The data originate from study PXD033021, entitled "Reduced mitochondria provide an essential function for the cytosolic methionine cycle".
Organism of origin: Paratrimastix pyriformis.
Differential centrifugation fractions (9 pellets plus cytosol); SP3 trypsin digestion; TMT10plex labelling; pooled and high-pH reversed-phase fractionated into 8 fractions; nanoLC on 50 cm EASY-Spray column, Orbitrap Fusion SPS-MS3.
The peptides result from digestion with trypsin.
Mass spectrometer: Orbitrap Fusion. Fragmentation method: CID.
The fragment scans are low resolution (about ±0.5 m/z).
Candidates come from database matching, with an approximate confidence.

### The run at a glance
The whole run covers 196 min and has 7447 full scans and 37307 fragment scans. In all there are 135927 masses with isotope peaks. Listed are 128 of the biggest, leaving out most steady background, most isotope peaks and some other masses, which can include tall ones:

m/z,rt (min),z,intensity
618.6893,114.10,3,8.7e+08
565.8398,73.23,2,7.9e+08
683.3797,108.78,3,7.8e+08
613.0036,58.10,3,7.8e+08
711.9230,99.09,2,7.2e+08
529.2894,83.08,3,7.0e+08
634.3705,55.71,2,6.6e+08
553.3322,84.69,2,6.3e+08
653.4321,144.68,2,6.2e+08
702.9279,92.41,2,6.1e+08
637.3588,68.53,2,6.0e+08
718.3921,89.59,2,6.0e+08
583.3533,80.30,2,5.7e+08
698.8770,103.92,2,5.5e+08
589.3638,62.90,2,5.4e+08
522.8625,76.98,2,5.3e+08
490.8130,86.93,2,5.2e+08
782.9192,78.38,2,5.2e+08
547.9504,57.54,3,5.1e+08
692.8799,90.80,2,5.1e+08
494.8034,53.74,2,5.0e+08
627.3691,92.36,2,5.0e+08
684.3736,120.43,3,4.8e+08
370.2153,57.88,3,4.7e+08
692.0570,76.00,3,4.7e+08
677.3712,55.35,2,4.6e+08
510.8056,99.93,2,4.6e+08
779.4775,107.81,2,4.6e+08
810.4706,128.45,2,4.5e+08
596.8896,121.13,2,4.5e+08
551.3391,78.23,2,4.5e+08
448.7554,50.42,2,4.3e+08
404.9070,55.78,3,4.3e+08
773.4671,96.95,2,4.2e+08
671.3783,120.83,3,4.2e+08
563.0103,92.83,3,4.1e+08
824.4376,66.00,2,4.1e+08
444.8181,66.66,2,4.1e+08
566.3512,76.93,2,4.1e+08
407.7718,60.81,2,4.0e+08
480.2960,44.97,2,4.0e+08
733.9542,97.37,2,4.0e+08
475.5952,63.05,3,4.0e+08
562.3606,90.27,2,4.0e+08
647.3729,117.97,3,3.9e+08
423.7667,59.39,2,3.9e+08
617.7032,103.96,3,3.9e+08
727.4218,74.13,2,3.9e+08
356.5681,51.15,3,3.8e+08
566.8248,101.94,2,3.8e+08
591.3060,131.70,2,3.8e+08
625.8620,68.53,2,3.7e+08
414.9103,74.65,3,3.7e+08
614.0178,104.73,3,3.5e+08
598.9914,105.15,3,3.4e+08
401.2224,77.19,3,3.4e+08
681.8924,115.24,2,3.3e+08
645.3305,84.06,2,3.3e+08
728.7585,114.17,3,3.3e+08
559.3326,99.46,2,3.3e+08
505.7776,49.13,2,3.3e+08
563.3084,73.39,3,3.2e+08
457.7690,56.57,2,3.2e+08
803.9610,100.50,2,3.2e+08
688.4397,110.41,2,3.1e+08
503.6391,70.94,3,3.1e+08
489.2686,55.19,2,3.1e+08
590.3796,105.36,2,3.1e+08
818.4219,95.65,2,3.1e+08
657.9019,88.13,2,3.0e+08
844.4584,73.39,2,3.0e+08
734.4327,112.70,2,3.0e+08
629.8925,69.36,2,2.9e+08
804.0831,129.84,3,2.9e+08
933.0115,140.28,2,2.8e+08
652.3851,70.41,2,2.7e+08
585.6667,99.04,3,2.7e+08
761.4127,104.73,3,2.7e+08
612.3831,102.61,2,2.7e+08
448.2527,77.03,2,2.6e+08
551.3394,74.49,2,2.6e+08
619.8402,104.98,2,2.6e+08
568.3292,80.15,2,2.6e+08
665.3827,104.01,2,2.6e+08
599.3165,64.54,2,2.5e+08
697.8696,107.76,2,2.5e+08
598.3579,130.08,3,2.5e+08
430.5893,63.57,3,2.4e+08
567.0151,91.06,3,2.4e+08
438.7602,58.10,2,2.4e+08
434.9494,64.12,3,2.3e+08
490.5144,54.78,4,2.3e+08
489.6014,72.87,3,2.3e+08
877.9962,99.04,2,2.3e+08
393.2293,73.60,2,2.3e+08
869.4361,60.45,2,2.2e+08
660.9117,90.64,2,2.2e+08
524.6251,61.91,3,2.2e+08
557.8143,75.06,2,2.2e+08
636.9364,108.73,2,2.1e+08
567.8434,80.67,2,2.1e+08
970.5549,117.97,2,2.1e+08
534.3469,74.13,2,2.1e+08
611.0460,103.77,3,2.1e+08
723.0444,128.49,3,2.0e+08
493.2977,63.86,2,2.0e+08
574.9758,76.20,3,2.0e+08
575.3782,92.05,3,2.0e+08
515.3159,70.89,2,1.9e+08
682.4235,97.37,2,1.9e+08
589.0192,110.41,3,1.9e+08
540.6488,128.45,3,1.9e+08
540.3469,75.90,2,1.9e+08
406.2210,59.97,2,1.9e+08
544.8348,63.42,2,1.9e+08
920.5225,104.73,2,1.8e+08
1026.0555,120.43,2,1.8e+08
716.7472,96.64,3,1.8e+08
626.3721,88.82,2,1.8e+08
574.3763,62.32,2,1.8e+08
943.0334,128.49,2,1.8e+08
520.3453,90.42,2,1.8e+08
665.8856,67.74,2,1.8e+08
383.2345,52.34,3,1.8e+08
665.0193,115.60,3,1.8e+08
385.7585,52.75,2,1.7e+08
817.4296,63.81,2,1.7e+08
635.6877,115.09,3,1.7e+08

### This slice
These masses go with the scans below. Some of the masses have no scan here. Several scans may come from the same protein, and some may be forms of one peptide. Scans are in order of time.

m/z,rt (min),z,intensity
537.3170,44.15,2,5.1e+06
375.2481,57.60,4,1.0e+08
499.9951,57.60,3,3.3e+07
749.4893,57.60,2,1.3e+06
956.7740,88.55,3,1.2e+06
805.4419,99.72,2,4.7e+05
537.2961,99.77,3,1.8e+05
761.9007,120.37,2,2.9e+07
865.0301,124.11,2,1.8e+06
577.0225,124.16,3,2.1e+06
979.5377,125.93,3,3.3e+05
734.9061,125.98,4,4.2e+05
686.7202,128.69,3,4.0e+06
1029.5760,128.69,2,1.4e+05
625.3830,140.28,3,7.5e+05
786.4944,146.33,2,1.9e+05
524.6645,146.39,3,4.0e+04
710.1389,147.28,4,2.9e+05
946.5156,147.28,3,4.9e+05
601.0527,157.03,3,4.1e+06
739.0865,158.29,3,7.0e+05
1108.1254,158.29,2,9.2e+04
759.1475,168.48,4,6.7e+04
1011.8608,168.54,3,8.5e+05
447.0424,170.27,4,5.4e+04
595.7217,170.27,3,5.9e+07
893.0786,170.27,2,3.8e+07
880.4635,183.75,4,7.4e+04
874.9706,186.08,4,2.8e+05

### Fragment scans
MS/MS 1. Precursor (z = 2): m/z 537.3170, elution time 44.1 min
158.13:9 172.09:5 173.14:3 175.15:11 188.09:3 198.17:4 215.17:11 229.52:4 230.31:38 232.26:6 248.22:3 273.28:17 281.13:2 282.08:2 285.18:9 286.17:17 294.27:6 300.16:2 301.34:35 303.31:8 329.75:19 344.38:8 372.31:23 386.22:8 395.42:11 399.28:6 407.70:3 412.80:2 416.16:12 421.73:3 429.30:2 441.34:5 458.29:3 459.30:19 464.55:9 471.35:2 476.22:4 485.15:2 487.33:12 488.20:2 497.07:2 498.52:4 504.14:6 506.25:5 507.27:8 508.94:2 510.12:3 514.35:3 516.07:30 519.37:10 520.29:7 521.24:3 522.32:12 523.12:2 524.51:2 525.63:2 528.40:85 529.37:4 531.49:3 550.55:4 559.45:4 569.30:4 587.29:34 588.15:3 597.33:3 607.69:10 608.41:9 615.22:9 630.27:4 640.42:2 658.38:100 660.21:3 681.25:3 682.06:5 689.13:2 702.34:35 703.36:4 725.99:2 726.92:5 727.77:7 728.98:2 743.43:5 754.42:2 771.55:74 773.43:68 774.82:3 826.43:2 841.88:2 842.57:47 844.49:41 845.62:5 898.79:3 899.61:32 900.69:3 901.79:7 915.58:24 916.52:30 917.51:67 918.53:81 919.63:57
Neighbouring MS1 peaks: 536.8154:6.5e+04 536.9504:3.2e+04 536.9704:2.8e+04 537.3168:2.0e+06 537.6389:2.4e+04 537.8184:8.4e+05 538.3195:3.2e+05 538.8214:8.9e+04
Peaks accounted for: y1-NH3 = 158.13, y1 = 175.15, y2-NH3 = 215.17, y2 = 232.26, a1 = 273.28, y3-H2O = 285.18, y3-NH3 = 286.17, b1 = 301.34, y3 = 303.31, a2 = 344.38, b2 = 372.31, y4-NH3 = 399.28, y4 = 416.16, b3-H2O = 441.34, b3 = 459.30, y5 = 487.33, y5 iso1 = 488.20, precursor-H2O(2+) = 528.40, b4-H2O = 569.30, b4 = 587.29, b4 iso1 = 588.15, y6 = 615.22, b5-H2O = 640.42, b5 = 658.38, y7 = 702.34, y7 iso1 = 703.36, b6-NH3 = 754.42, b6 = 771.55, y8 = 773.43, b7 = 842.57, b8 = 899.61, b8 iso1 = 900.69
Potential peptides:
#1 [TMT6plex]-AASQALAGR, 0.99
From: Splicing factor U2AF 50 kDa subunit (PAPYR_10408, A0ABQ8UD87)

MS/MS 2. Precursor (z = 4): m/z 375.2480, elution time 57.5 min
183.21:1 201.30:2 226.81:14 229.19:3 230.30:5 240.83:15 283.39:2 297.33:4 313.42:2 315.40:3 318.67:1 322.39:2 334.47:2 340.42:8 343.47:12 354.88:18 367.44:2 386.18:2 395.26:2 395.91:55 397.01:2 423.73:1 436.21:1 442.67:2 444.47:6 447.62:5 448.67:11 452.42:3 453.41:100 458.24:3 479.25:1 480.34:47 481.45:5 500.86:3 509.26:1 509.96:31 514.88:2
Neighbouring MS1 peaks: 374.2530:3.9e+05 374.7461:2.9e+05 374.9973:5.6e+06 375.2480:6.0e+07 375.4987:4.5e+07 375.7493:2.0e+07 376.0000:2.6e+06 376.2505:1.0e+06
Peaks accounted for: b2(2+) = 240.83, y5(3+) = 340.42, b1 = 343.47, b4(2+) = 354.88, y3(2+) = 395.91, a2 = 452.42, y4(2+) = 453.41, b2 = 480.34, b2 iso1 = 481.45, y5(2+) = 509.96
Potential peptides:
#1 [TMT6plex]-IHLDGK[TMT6plex]K[TMT6plex], 0.95
From: 40S ribosomal protein S7 (PAPYR_4824, A0ABQ8UJ93)

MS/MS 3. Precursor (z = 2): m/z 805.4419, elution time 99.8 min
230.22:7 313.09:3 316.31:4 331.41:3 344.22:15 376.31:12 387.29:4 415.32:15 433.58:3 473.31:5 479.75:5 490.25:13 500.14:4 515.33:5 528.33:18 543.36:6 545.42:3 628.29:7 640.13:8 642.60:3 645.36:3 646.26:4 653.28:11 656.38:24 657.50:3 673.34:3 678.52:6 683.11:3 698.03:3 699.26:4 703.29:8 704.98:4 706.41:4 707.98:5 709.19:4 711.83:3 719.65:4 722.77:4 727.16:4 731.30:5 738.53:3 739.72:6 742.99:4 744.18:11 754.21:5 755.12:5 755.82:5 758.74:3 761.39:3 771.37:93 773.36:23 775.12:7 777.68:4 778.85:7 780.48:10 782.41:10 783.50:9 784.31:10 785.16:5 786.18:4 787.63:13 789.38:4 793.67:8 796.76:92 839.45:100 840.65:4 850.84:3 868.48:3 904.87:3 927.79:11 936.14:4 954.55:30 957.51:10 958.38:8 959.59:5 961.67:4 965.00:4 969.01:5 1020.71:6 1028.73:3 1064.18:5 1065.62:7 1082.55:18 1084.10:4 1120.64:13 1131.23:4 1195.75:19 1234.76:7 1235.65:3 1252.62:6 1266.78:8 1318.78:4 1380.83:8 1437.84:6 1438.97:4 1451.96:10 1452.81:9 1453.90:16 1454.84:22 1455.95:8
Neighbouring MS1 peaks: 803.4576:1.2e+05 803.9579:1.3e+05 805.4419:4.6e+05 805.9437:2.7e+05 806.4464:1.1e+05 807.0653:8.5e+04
Peaks accounted for: a1 = 316.31, b1 = 344.22, y1 = 376.31, a2 = 387.29, b2 = 415.32, y2-NH3 = 473.31, y2 = 490.25, b3 = 528.33, y3 = 653.28, b4 = 656.38, b4 iso1 = 657.50, b5 = 771.37, precursor-H2O(2+) = 796.76, y4 = 839.45, y4 iso1 = 840.65, y5 = 954.55, b6 = 957.51, y6-NH3 = 1065.62, y6 = 1082.55, b7 = 1120.64, y7 = 1195.75, y8 = 1266.78
Potential peptides:
#1 [TMT6plex]-NALQDWYNK[TMT6plex], 0.99
From: Homeobox domain-containing protein (PAPYR_8204, A0ABQ8UFT7)

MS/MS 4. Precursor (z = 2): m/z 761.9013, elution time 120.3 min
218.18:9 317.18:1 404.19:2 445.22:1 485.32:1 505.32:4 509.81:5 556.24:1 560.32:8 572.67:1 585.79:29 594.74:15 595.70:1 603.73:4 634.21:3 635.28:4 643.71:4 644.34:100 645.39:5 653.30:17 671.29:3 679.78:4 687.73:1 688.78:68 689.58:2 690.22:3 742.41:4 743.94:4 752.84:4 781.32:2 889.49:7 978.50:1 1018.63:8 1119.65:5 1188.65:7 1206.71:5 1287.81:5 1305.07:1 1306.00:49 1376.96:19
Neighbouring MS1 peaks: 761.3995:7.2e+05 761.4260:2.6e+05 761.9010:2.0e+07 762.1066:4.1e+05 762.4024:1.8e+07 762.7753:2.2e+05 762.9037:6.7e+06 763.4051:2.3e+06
Peaks accounted for: y2 = 218.18, y3 = 317.18, y4 = 404.19, y5 = 505.32, b5-H2O = 653.30, b6 = 742.41, precursor-H2O(2+) = 752.84, b7 = 889.49, b8 = 1018.63, b9 = 1119.65, b10-H2O = 1188.65, b10 = 1206.71, b11-H2O = 1287.81, b12 = 1376.96
Potential peptides:
#1 [TMT6plex]-GVVADAFETSVAQ, 0.99
From: 40S ribosomal protein S7 (PAPYR_4824, A0ABQ8UJ93)

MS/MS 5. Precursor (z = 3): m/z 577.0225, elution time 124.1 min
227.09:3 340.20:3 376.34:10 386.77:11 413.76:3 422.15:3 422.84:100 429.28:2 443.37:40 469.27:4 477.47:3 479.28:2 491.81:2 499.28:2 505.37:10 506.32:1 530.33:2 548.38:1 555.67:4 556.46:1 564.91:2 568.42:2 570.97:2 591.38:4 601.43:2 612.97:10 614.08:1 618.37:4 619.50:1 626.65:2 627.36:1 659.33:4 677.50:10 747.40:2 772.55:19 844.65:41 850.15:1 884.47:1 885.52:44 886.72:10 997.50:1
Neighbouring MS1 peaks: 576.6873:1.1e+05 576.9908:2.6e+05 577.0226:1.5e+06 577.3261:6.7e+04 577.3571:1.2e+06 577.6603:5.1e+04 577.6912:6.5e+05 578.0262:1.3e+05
Peaks accounted for: y1 = 376.34, b5(2+) = 386.77, y5-H2O(2+) = 413.76, y5(2+) = 422.84, b6(2+) = 443.37, y2 = 505.37, y2 iso1 = 506.32, y3-NH3 = 601.43, b9(2+) = 612.97, y3 = 618.37, y3 iso1 = 619.50, b4 = 659.33, b10(2+) = 677.50, b5 = 772.55, y5 = 844.65, b6 = 885.52
Potential peptides:
#1 [TMT6plex]-ISTQLIPELEK[TMT6plex], 0.99
From: 40S ribosomal protein S7 (PAPYR_4824, A0ABQ8UJ93)

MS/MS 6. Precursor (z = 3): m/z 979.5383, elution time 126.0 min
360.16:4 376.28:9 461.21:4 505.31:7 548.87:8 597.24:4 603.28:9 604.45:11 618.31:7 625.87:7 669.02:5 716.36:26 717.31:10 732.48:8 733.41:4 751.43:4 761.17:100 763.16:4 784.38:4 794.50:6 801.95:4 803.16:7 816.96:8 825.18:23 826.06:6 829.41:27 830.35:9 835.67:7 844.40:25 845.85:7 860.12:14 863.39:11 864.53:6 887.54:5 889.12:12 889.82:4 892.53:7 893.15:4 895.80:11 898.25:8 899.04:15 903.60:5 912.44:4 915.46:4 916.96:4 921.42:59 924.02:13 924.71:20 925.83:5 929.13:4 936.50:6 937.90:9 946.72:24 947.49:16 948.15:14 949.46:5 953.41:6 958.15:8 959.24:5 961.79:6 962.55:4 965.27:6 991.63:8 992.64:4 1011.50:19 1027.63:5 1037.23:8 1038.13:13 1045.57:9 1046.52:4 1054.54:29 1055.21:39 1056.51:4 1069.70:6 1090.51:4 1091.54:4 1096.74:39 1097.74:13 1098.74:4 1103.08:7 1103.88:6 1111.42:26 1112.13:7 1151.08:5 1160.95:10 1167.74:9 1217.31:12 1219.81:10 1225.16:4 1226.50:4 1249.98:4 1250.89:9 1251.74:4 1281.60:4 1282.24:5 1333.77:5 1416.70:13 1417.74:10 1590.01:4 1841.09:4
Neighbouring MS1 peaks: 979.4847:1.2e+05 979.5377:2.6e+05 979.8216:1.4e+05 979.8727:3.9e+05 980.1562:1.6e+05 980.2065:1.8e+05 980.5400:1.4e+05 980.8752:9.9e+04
Peaks accounted for: y1 = 376.28, y2 = 505.31, b5(2+) = 548.87, y3 = 618.31, b7(2+) = 625.87, b2-H2O = 716.36, b2-H2O iso1 = 717.31, y4 = 732.48, y4 iso1 = 733.41, b10(2+) = 803.16, y12(2+) = 844.40, y5 = 863.39, y5 iso1 = 864.53, y14(2+) = 921.42, b12(2+) = 924.02, b4 = 949.46, y6 = 991.63, y6 iso1 = 992.64, y7 = 1090.51, b5 = 1096.74, b5 iso1 = 1097.74, b15(2+) = 1103.08, y8 = 1219.81, b7 = 1250.89, b7 iso1 = 1251.74, y11 = 1590.01, y14 = 1841.09
Potential peptides:
#1 [TMT6plex]-K[TMT6plex]FNTFPGPPC[Carbamidomethyl]IEVQMNLEK[TMT6plex], 0.99
From: Splicing factor U2AF 50 kDa subunit (PAPYR_10408, A0ABQ8UD87)

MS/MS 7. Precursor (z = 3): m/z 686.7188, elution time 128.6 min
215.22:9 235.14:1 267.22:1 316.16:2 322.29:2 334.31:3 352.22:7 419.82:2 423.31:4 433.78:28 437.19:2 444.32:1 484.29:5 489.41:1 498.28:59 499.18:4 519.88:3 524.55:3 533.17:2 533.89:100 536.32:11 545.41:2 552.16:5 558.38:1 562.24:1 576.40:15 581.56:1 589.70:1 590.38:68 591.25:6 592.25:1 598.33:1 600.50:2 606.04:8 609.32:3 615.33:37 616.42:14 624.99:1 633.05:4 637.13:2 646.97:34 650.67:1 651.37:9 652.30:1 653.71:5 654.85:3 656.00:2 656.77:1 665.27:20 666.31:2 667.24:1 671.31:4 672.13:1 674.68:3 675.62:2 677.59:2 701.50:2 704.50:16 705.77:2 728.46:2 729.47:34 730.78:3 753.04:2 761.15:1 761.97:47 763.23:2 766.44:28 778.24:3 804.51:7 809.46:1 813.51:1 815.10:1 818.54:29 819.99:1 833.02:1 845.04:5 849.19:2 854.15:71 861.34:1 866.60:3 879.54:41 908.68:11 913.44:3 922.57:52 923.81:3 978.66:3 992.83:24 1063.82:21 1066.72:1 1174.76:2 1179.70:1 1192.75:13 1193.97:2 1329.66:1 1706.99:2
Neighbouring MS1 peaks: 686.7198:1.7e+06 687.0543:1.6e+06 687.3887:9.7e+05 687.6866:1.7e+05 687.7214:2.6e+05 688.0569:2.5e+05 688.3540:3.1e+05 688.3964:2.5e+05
Peaks accounted for: y2 = 215.22, y3-H2O = 334.31, y3 = 352.22, y4 = 423.31, b6(2+) = 433.78, b7(2+) = 498.28, b8(2+) = 533.89, y5 = 536.32, b3 = 545.41, b9(2+) = 590.38, b15(3+) = 615.33, b10(2+) = 646.97, y6 = 651.37, y6 iso1 = 652.30, y12(2+) = 665.27, b11(2+) = 704.50, b5 = 729.47, b12-H2O(2+) = 753.04, b12(2+) = 761.97, y7 = 766.44, b13(2+) = 818.54, b14-H2O(2+) = 845.04, b14(2+) = 854.15, b6 = 866.60, y8 = 879.54, b15(2+) = 922.57, y9 = 992.83, y10 = 1063.82, y11 = 1192.75, b14 = 1706.99
Potential peptides:
#1 [TMT6plex]-TLTAIHEAILDDIAHPV, 0.99
From: 40S ribosomal protein S7 (PAPYR_4824, A0ABQ8UJ93)

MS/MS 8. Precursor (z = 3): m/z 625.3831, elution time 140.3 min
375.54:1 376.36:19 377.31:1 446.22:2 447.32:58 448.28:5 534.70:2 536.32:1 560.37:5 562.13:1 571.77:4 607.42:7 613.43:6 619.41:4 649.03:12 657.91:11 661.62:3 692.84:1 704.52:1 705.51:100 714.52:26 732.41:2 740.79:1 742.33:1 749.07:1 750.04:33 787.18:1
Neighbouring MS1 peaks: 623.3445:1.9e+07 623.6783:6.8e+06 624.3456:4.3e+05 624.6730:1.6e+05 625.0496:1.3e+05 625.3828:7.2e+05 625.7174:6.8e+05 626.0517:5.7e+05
Peaks accounted for: y1 = 376.36, y1 iso1 = 377.31, y2 = 447.32, y2 iso1 = 448.28, y3 = 560.37, b9(2+) = 571.77, b10(2+) = 607.42, precursor-H2O(3+) = 619.41, b11-H2O(2+) = 649.03, b11(2+) = 657.91, y4 = 661.62, b12-H2O(2+) = 705.51, b13(2+) = 750.04
Potential peptides:
#1 [TMT6plex]-NLLTATLDAATIAK[TMT6plex], 0.90
From: Splicing factor U2AF 50 kDa subunit (PAPYR_10408, A0ABQ8UD87)

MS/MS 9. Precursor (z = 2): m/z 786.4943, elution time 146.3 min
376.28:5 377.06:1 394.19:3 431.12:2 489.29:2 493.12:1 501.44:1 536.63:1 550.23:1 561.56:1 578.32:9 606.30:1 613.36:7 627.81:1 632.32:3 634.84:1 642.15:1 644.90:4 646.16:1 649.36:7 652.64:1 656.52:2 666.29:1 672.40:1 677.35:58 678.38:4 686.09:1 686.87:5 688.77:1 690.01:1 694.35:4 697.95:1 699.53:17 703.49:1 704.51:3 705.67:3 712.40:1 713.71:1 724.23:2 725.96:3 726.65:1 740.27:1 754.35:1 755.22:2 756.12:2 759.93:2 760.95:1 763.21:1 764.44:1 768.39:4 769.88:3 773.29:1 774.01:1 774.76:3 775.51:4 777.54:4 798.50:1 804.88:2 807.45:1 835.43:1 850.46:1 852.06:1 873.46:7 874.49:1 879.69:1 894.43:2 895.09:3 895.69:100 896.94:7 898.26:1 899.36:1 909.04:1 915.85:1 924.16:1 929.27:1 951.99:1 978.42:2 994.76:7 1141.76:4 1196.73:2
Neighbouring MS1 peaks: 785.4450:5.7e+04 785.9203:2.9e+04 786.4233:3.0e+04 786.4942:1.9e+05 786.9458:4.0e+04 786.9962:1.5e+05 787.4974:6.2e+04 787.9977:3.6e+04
Peaks accounted for: y1 = 376.28, b4 = 431.12, b5 = 578.32, y9(2+) = 644.90, a6 = 649.36, b6 = 677.35, b6 iso1 = 678.38, y4 = 699.53, precursor-H2O(2+) = 777.54, b8 = 873.46, b8 iso1 = 874.49, y6 = 895.69, y7 = 994.76, y8 = 1141.76, b11 = 1196.73
Potential peptides:
#1 ALVM[Oxidation]FVPVPLLK[TMT6plex], 0.99
From: 40S ribosomal protein S7 (PAPYR_4824, A0ABQ8UJ93)

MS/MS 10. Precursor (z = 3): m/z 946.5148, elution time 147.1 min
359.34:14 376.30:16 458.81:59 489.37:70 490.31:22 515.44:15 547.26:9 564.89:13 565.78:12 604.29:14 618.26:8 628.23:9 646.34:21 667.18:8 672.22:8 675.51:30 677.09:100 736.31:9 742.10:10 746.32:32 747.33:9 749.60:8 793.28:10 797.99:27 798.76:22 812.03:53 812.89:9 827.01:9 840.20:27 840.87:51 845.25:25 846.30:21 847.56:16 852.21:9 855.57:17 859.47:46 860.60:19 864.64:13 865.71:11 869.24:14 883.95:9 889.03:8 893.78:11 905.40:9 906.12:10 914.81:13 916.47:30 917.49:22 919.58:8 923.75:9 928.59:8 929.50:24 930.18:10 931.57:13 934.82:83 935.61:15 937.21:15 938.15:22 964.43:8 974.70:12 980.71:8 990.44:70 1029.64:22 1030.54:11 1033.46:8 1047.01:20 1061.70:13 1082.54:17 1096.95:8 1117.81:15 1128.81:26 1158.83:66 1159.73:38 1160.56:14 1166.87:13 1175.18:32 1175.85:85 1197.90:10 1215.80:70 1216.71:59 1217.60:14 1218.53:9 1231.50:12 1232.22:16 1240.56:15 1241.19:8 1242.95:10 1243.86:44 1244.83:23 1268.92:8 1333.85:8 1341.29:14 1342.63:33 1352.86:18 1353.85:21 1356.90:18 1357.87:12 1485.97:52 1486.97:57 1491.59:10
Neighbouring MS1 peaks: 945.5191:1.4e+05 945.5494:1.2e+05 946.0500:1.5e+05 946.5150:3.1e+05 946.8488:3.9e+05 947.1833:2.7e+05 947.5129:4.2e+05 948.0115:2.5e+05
Peaks accounted for: y1 = 376.30, y2 = 489.37, y2 iso1 = 490.31, b3 = 547.26, y3 = 604.29, a4 = 618.26, b4 = 646.34, y4 = 675.51, y11(2+) = 677.09, y5 = 746.32, y5 iso1 = 747.33, y13(2+) = 797.99, b13(2+) = 812.03, b14(2+) = 840.87, y14(2+) = 855.57, y6 = 859.47, y6 iso1 = 860.60, b15(2+) = 889.03, y15(2+) = 905.40, b7 = 916.47, b7 iso1 = 917.49, y7 = 974.70, b17(2+) = 990.44, b8 = 1029.64, b8 iso1 = 1030.54, b18(2+) = 1047.01, y8 = 1061.70, y19(2+) = 1096.95, b20(2+) = 1117.81, b9 = 1128.81, y9 = 1158.83, y9 iso1 = 1159.73, b21(2+) = 1175.18, y10 = 1215.80, y10 iso1 = 1216.71, y22(2+) = 1240.56, b10 = 1243.86, b10 iso1 = 1244.83, y11 = 1352.86, b11 = 1356.90, b11 iso1 = 1357.87, b12 = 1485.97, b12 iso1 = 1486.97
Potential peptides:
#1 [TMT6plex]-ETSVAQALVDLEHGPSDLAADLK[TMT6plex], 0.99
From: 40S ribosomal protein S7 (PAPYR_4824, A0ABQ8UJ93)

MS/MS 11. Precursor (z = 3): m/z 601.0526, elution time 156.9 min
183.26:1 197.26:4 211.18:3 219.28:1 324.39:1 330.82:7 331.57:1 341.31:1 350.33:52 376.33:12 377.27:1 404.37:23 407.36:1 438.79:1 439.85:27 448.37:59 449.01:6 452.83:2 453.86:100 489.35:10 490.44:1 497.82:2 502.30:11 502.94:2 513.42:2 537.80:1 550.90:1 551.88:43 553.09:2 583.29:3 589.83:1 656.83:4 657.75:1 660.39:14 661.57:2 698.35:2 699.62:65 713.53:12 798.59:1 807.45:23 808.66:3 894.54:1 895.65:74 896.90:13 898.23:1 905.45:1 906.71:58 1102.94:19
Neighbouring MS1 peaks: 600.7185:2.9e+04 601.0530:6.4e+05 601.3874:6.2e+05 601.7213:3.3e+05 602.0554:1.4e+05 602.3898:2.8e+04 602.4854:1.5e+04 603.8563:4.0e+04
Against scan 9, this peptide measures about 229.16 Da heavier. Shared peaks include that scan's y1, y4 and y6. Moved by the same mass: scan 9's b4 to 660.39, b5 to 807.45, b6 to 906.71, b8 to 1102.94.
Peaks accounted for: b4(2+) = 330.82, y4(2+) = 350.33, y1 = 376.33, y1 iso1 = 377.27, b5(2+) = 404.37, y6(2+) = 448.37, b6(2+) = 453.86, y2 = 489.35, y2 iso1 = 490.44, b7(2+) = 502.30, b3 = 513.42, b8(2+) = 551.88, b10(2+) = 656.83, b4 = 660.39, b4 iso1 = 661.57, y4 = 699.62, b11(2+) = 713.53, b5 = 807.45, y6 = 895.65, b6 = 906.71, b8 = 1102.94
Potential peptides:
#1 [TMT6plex]-ALVM[Oxidation]FVPVPLLK[TMT6plex], 0.99
From: 40S ribosomal protein S7 (PAPYR_4824, A0ABQ8UJ93)

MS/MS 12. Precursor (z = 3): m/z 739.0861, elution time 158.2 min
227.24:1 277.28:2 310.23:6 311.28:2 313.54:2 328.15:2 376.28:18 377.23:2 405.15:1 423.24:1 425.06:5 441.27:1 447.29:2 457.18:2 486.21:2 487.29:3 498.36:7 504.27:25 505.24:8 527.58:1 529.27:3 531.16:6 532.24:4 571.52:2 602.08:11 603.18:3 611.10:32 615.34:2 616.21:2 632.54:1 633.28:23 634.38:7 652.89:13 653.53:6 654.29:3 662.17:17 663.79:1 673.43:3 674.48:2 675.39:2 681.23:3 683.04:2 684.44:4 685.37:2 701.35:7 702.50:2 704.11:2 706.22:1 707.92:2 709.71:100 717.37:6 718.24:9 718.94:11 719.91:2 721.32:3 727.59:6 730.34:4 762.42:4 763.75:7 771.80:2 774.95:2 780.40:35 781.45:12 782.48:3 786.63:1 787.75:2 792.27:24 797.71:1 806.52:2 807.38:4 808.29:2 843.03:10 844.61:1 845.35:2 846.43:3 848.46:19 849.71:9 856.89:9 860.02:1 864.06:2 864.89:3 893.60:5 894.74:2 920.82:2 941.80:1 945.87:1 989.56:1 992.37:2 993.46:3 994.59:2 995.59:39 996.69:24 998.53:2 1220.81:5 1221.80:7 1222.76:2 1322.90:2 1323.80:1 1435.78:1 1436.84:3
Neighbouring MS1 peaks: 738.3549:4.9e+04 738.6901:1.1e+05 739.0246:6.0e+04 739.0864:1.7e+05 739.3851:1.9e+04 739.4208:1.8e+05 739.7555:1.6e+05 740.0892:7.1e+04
Peaks accounted for: y1 = 376.28, y1 iso1 = 377.23, y2-NH3 = 487.29, y2 = 504.27, y2 iso1 = 505.24, b3 = 529.27, y8(2+) or b9(2+) = 611.10, y3 = 633.28, y3 iso1 = 634.38, b10-H2O(2+) = 652.89, b10(2+) = 662.17, a5 = 673.43, b5 = 701.35, b5 iso1 = 702.50, b11-H2O(2+) = 709.71, b11(2+) = 718.24, y4-H2O = 762.42, y4 = 780.40, y4 iso1 = 781.45, b12(2+) = 792.27, b6 = 848.46, b13(2+) = 856.89, b7 = 995.59, b7 iso1 = 996.69, b11 = 1435.78
Potential peptides:
#1 [TMT6plex]-TVVTAFFPETLFEQK[TMT6plex], 0.99
From: Splicing factor U2AF 50 kDa subunit (PAPYR_10408, A0ABQ8UD87)

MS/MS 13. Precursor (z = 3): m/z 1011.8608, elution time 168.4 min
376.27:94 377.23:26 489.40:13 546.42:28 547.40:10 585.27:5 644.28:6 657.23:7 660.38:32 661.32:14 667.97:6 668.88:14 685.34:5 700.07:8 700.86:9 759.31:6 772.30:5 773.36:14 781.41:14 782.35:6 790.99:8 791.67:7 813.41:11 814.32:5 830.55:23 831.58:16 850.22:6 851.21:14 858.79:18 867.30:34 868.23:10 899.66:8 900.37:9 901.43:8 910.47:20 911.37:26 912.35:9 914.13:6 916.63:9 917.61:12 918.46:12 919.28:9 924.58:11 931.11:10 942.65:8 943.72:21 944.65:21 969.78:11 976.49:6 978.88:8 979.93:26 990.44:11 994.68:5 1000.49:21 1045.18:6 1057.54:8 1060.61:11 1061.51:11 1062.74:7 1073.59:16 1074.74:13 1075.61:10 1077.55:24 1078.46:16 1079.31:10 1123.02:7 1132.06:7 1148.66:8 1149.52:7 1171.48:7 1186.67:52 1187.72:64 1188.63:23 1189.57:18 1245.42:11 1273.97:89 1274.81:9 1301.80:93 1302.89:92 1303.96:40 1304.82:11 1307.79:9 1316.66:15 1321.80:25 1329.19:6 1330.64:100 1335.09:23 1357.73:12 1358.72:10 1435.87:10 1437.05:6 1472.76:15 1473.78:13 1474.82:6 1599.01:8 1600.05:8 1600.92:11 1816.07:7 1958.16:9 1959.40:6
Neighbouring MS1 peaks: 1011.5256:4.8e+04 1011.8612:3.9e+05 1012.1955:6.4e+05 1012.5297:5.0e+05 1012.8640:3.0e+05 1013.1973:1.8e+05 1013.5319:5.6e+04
Peaks accounted for: y1 = 376.27, y1 iso1 = 377.23, y2 = 489.40, y3 = 546.42, y3 iso1 = 547.40, y4 = 660.38, y4 iso1 = 661.32, y11(2+) = 667.97, b10(2+) = 700.07, b5 = 781.41, b5 iso1 = 782.35, b12-H2O(2+) = 790.99, y6 = 830.55, y15(2+) = 867.30, b6 = 910.47, y7 = 917.61, y16(2+) = 924.58, b15(2+) = 943.72, b16(2+) = 978.88, y8-NH3 = 1060.61, b7 = 1073.59, b7 iso1 = 1074.74, y8 = 1077.55, y8 iso1 = 1078.46, y9 = 1148.66, y9 iso1 = 1149.52, b8 = 1186.67, b20(2+) = 1187.72, b9 = 1301.80, b9 iso1 = 1302.89, y11-H2O = 1316.66, y12 = 1435.87, y12 iso1 = 1437.05, b12 = 1599.01, b12 iso1 = 1600.05
Potential peptides:
#1 [TMT6plex]-GYAFLEYLDPSLTDAAC[Carbamidomethyl]SGLNGIK[TMT6plex], 0.99
From: Splicing factor U2AF 50 kDa subunit (PAPYR_10408, A0ABQ8UD87)

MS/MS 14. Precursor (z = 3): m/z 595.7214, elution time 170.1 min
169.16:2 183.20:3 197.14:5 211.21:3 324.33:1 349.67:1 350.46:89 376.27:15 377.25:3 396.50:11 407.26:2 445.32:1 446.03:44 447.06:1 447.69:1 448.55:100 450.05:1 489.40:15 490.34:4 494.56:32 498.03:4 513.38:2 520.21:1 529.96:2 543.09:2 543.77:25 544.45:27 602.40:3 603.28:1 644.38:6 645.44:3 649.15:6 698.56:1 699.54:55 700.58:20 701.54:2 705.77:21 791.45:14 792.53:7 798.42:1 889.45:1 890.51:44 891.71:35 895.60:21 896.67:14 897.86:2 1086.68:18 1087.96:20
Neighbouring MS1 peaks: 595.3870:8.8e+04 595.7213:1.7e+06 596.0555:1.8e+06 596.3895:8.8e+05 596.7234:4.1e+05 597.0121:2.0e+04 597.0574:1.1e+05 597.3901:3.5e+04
Against scan 11, the neutral mass is about 15.99 Da lighter. Shared peaks include that scan's b3, y1, y2, y4, y4(2+), y6 and y6(2+). Moved by the same mass, divided by the ion's charge: scan 11's b4 to 644.38, b5 to 791.45, b5(2+) to 396.50, b6 to 890.51, b6(2+) to 446.03.
Peaks accounted for: y4(2+) = 350.46, y1 = 376.27, y1 iso1 = 377.25, b5(2+) = 396.50, b6(2+) = 446.03, y6(2+) = 448.55, y2 = 489.40, y2 iso1 = 490.34, b7(2+) = 494.56, y7(2+) = 498.03, b3 = 513.38, b8(2+) = 543.77, y3 = 602.40, y3 iso1 = 603.28, b4 = 644.38, b4 iso1 = 645.44, b10(2+) = 649.15, y4 = 699.54, y4 iso1 = 700.58, b11(2+) = 705.77, b5 = 791.45, b5 iso1 = 792.53, b6 = 890.51, y6 = 895.60, y6 iso1 = 896.67, b8 = 1086.68
Potential peptides:
#1 [TMT6plex]-ALVMFVPVPLLK[TMT6plex], 0.99
From: 40S ribosomal protein S7 (PAPYR_4824, A0ABQ8UJ93)

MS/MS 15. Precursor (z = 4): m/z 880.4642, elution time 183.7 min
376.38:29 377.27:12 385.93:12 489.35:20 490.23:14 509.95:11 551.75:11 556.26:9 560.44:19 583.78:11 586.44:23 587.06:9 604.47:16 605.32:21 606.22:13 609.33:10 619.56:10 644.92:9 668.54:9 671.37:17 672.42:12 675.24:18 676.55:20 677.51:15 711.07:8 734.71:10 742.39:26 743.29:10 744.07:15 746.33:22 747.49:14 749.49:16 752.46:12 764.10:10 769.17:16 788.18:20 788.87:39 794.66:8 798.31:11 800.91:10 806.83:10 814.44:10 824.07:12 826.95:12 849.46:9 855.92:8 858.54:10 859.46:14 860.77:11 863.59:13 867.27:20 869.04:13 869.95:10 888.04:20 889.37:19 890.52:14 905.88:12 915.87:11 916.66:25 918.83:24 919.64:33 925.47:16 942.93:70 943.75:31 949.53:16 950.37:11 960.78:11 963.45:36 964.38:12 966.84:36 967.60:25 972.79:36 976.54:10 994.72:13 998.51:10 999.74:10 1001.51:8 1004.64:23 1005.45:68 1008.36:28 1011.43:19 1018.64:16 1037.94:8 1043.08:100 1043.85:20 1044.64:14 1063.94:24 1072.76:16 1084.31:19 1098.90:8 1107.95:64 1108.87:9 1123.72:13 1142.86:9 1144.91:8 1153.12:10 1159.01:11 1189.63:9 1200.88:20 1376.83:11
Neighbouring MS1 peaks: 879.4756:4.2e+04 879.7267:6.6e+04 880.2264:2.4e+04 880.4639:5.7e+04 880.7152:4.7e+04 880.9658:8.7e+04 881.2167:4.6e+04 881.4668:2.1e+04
Relative to scan 10, this peptide measures about 681.31 Da heavier. The peaks in common include scan 10's y1, y2, y3, y4, y5 and y6.
Peaks accounted for: y1 = 376.38, y2 = 489.35, b4 = 556.26, y3 = 604.47, b5 = 671.37, y4 = 675.24, b6 = 742.39, b6 iso1 = 743.29, y5 = 746.33, y5 iso1 = 747.49, y6 = 859.46, b7 = 889.37, b7 iso1 = 890.52, y15(2+) = 915.87, b17(2+) = 963.45, y16(2+) = 972.79, y17(2+) = 1008.36, b8 = 1018.64, b19(2+) = 1084.31, y19(2+) = 1107.95, y21(2+) = 1200.88, b12 = 1376.83
Potential peptides:
#1 [TMT6plex]-GVVADAFETSVAQALVDLEHGPSDLAADLK[TMT6plex] and a sodium ion in place of a proton (+21.982 Da), position not fixed by the fragments, 0.90
From: 40S ribosomal protein S7 (PAPYR_4824, A0ABQ8UJ93)

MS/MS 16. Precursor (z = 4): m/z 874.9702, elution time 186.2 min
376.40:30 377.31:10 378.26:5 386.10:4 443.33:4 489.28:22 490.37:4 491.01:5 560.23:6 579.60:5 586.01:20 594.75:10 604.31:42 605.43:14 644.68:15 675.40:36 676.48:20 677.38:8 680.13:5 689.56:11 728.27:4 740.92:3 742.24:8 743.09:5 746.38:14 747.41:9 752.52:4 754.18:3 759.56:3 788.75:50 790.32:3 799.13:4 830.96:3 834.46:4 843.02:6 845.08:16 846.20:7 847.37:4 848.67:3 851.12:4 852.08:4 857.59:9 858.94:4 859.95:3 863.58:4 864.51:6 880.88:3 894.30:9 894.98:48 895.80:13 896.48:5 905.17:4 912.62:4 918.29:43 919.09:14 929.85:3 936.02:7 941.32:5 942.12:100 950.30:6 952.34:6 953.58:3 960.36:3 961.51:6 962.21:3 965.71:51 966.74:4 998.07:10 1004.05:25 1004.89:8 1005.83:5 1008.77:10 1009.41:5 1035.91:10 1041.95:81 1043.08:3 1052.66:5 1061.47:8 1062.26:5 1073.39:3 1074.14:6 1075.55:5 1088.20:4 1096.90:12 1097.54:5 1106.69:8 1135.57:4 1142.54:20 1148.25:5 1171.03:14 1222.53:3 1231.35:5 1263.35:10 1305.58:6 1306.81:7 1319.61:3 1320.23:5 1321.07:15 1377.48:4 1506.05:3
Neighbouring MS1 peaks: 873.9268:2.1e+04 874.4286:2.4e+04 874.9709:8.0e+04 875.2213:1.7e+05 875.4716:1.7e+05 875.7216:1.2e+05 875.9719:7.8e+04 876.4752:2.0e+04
Relative to scan 15, this peptide measures about 21.98 Da lighter. The peaks in common include that scan's y1, y2, y3, y4 and y5. Moved by the same mass, divided by the ion's charge: that scan's y16(2+) to 961.51, y19(2+) to 1096.90.
Peaks accounted for: y1 = 376.40, y1 iso1 = 377.31, y2 = 489.28, y2 iso1 = 490.37, y3 = 604.31, y3 iso1 = 605.43, y4 = 675.40, y4 iso1 = 676.48, y5 = 746.38, y5 iso1 = 747.41, b15(2+) = 845.08, b16(2+) = 894.98, y16(2+) = 961.51, b18(2+) = 1008.77, y8 or y18(2+) = 1061.47, y19(2+) = 1096.90, b11 = 1305.58, b24(2+) = 1319.61
Potential peptides:
#1 [TMT6plex]-GVVADAFETSVAQALVDLEHGPSDLAADLK[TMT6plex], 0.99
From: 40S ribosomal protein S7 (PAPYR_4824, A0ABQ8UJ93)

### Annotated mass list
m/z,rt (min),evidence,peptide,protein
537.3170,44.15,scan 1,[TMT6plex]-AASQALAGR,Splicing factor U2AF 50 kDa subunit (A0ABQ8UD87)
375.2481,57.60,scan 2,[TMT6plex]-IHLDGK[TMT6plex]K[TMT6plex],40S ribosomal protein S7 (A0ABQ8UJ93)
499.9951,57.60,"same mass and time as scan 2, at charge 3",[TMT6plex]-IHLDGK[TMT6plex]K[TMT6plex],40S ribosomal protein S7 (A0ABQ8UJ93)
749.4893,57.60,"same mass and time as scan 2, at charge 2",[TMT6plex]-IHLDGK[TMT6plex]K[TMT6plex],40S ribosomal protein S7 (A0ABQ8UJ93)
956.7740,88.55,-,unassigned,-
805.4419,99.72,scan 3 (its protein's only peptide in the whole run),[TMT6plex]-NALQDWYNK[TMT6plex],Homeobox domain-containing protein (A0ABQ8UFT7) (rests on one peptide)
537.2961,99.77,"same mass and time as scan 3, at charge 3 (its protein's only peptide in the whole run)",[TMT6plex]-NALQDWYNK[TMT6plex],Homeobox domain-containing protein (A0ABQ8UFT7) (rests on one peptide)
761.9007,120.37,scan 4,[TMT6plex]-GVVADAFETSVAQ,40S ribosomal protein S7 (A0ABQ8UJ93)
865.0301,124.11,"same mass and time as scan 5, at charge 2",[TMT6plex]-ISTQLIPELEK[TMT6plex],40S ribosomal protein S7 (A0ABQ8UJ93)
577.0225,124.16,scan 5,[TMT6plex]-ISTQLIPELEK[TMT6plex],40S ribosomal protein S7 (A0ABQ8UJ93)
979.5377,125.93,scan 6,[TMT6plex]-K[TMT6plex]FNTFPGPPC[Carbamidomethyl]IEVQMNLEK[TMT6plex],Splicing factor U2AF 50 kDa subunit (A0ABQ8UD87)
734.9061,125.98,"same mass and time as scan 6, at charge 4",[TMT6plex]-K[TMT6plex]FNTFPGPPC[Carbamidomethyl]IEVQMNLEK[TMT6plex],Splicing factor U2AF 50 kDa subunit (A0ABQ8UD87)
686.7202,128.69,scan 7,[TMT6plex]-TLTAIHEAILDDIAHPV,40S ribosomal protein S7 (A0ABQ8UJ93)
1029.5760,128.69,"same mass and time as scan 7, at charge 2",[TMT6plex]-TLTAIHEAILDDIAHPV,40S ribosomal protein S7 (A0ABQ8UJ93)
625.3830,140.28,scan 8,[TMT6plex]-NLLTATLDAATIAK[TMT6plex],Splicing factor U2AF 50 kDa subunit (A0ABQ8UD87)
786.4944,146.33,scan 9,ALVM[Oxidation]FVPVPLLK[TMT6plex],40S ribosomal protein S7 (A0ABQ8UJ93)
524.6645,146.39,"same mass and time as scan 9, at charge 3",ALVM[Oxidation]FVPVPLLK[TMT6plex],40S ribosomal protein S7 (A0ABQ8UJ93)
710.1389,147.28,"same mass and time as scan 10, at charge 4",[TMT6plex]-ETSVAQALVDLEHGPSDLAADLK[TMT6plex],40S ribosomal protein S7 (A0ABQ8UJ93)
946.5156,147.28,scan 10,[TMT6plex]-ETSVAQALVDLEHGPSDLAADLK[TMT6plex],40S ribosomal protein S7 (A0ABQ8UJ93)
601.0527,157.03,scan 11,[TMT6plex]-ALVM[Oxidation]FVPVPLLK[TMT6plex],40S ribosomal protein S7 (A0ABQ8UJ93)
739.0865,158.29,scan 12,[TMT6plex]-TVVTAFFPETLFEQK[TMT6plex],Splicing factor U2AF 50 kDa subunit (A0ABQ8UD87)
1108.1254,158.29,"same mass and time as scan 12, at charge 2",[TMT6plex]-TVVTAFFPETLFEQK[TMT6plex],Splicing factor U2AF 50 kDa subunit (A0ABQ8UD87)
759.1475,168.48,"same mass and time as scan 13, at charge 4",[TMT6plex]-GYAFLEYLDPSLTDAAC[Carbamidomethyl]SGLNGIK[TMT6plex],Splicing factor U2AF 50 kDa subunit (A0ABQ8UD87)
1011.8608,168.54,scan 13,[TMT6plex]-GYAFLEYLDPSLTDAAC[Carbamidomethyl]SGLNGIK[TMT6plex],Splicing factor U2AF 50 kDa subunit (A0ABQ8UD87)
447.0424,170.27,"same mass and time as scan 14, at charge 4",[TMT6plex]-ALVMFVPVPLLK[TMT6plex],40S ribosomal protein S7 (A0ABQ8UJ93)
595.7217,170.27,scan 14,[TMT6plex]-ALVMFVPVPLLK[TMT6plex],40S ribosomal protein S7 (A0ABQ8UJ93)
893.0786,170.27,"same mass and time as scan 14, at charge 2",[TMT6plex]-ALVMFVPVPLLK[TMT6plex],40S ribosomal protein S7 (A0ABQ8UJ93)
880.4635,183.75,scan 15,"[TMT6plex]-GVVADAFETSVAQALVDLEHGPSDLAADLK[TMT6plex], carrying a sodium ion in place of a proton (+21.982 Da) at an undetermined site",40S ribosomal protein S7 (A0ABQ8UJ93)
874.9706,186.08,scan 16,[TMT6plex]-GVVADAFETSVAQALVDLEHGPSDLAADLK[TMT6plex],40S ribosomal protein S7 (A0ABQ8UJ93)

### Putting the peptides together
- Scans 1, 6, 8, 12 and 13: 5 peptides of Splicing factor U2AF 50 kDa subunit (PAPYR_10408, A0ABQ8UD87). These scans cover residues 267-285, 496-519, 544-557, 669-677 and 683-697 of its 701 residues.
- Scans 2, 4, 5, 7, 9, 10, 11, 14, 15 and 16: 7 peptides of 40S ribosomal protein S7 (PAPYR_4824, A0ABQ8UJ93). These scans cover residues 13-42, 60-71, 76-86, 119-135 and 144-150 of its 189 residues.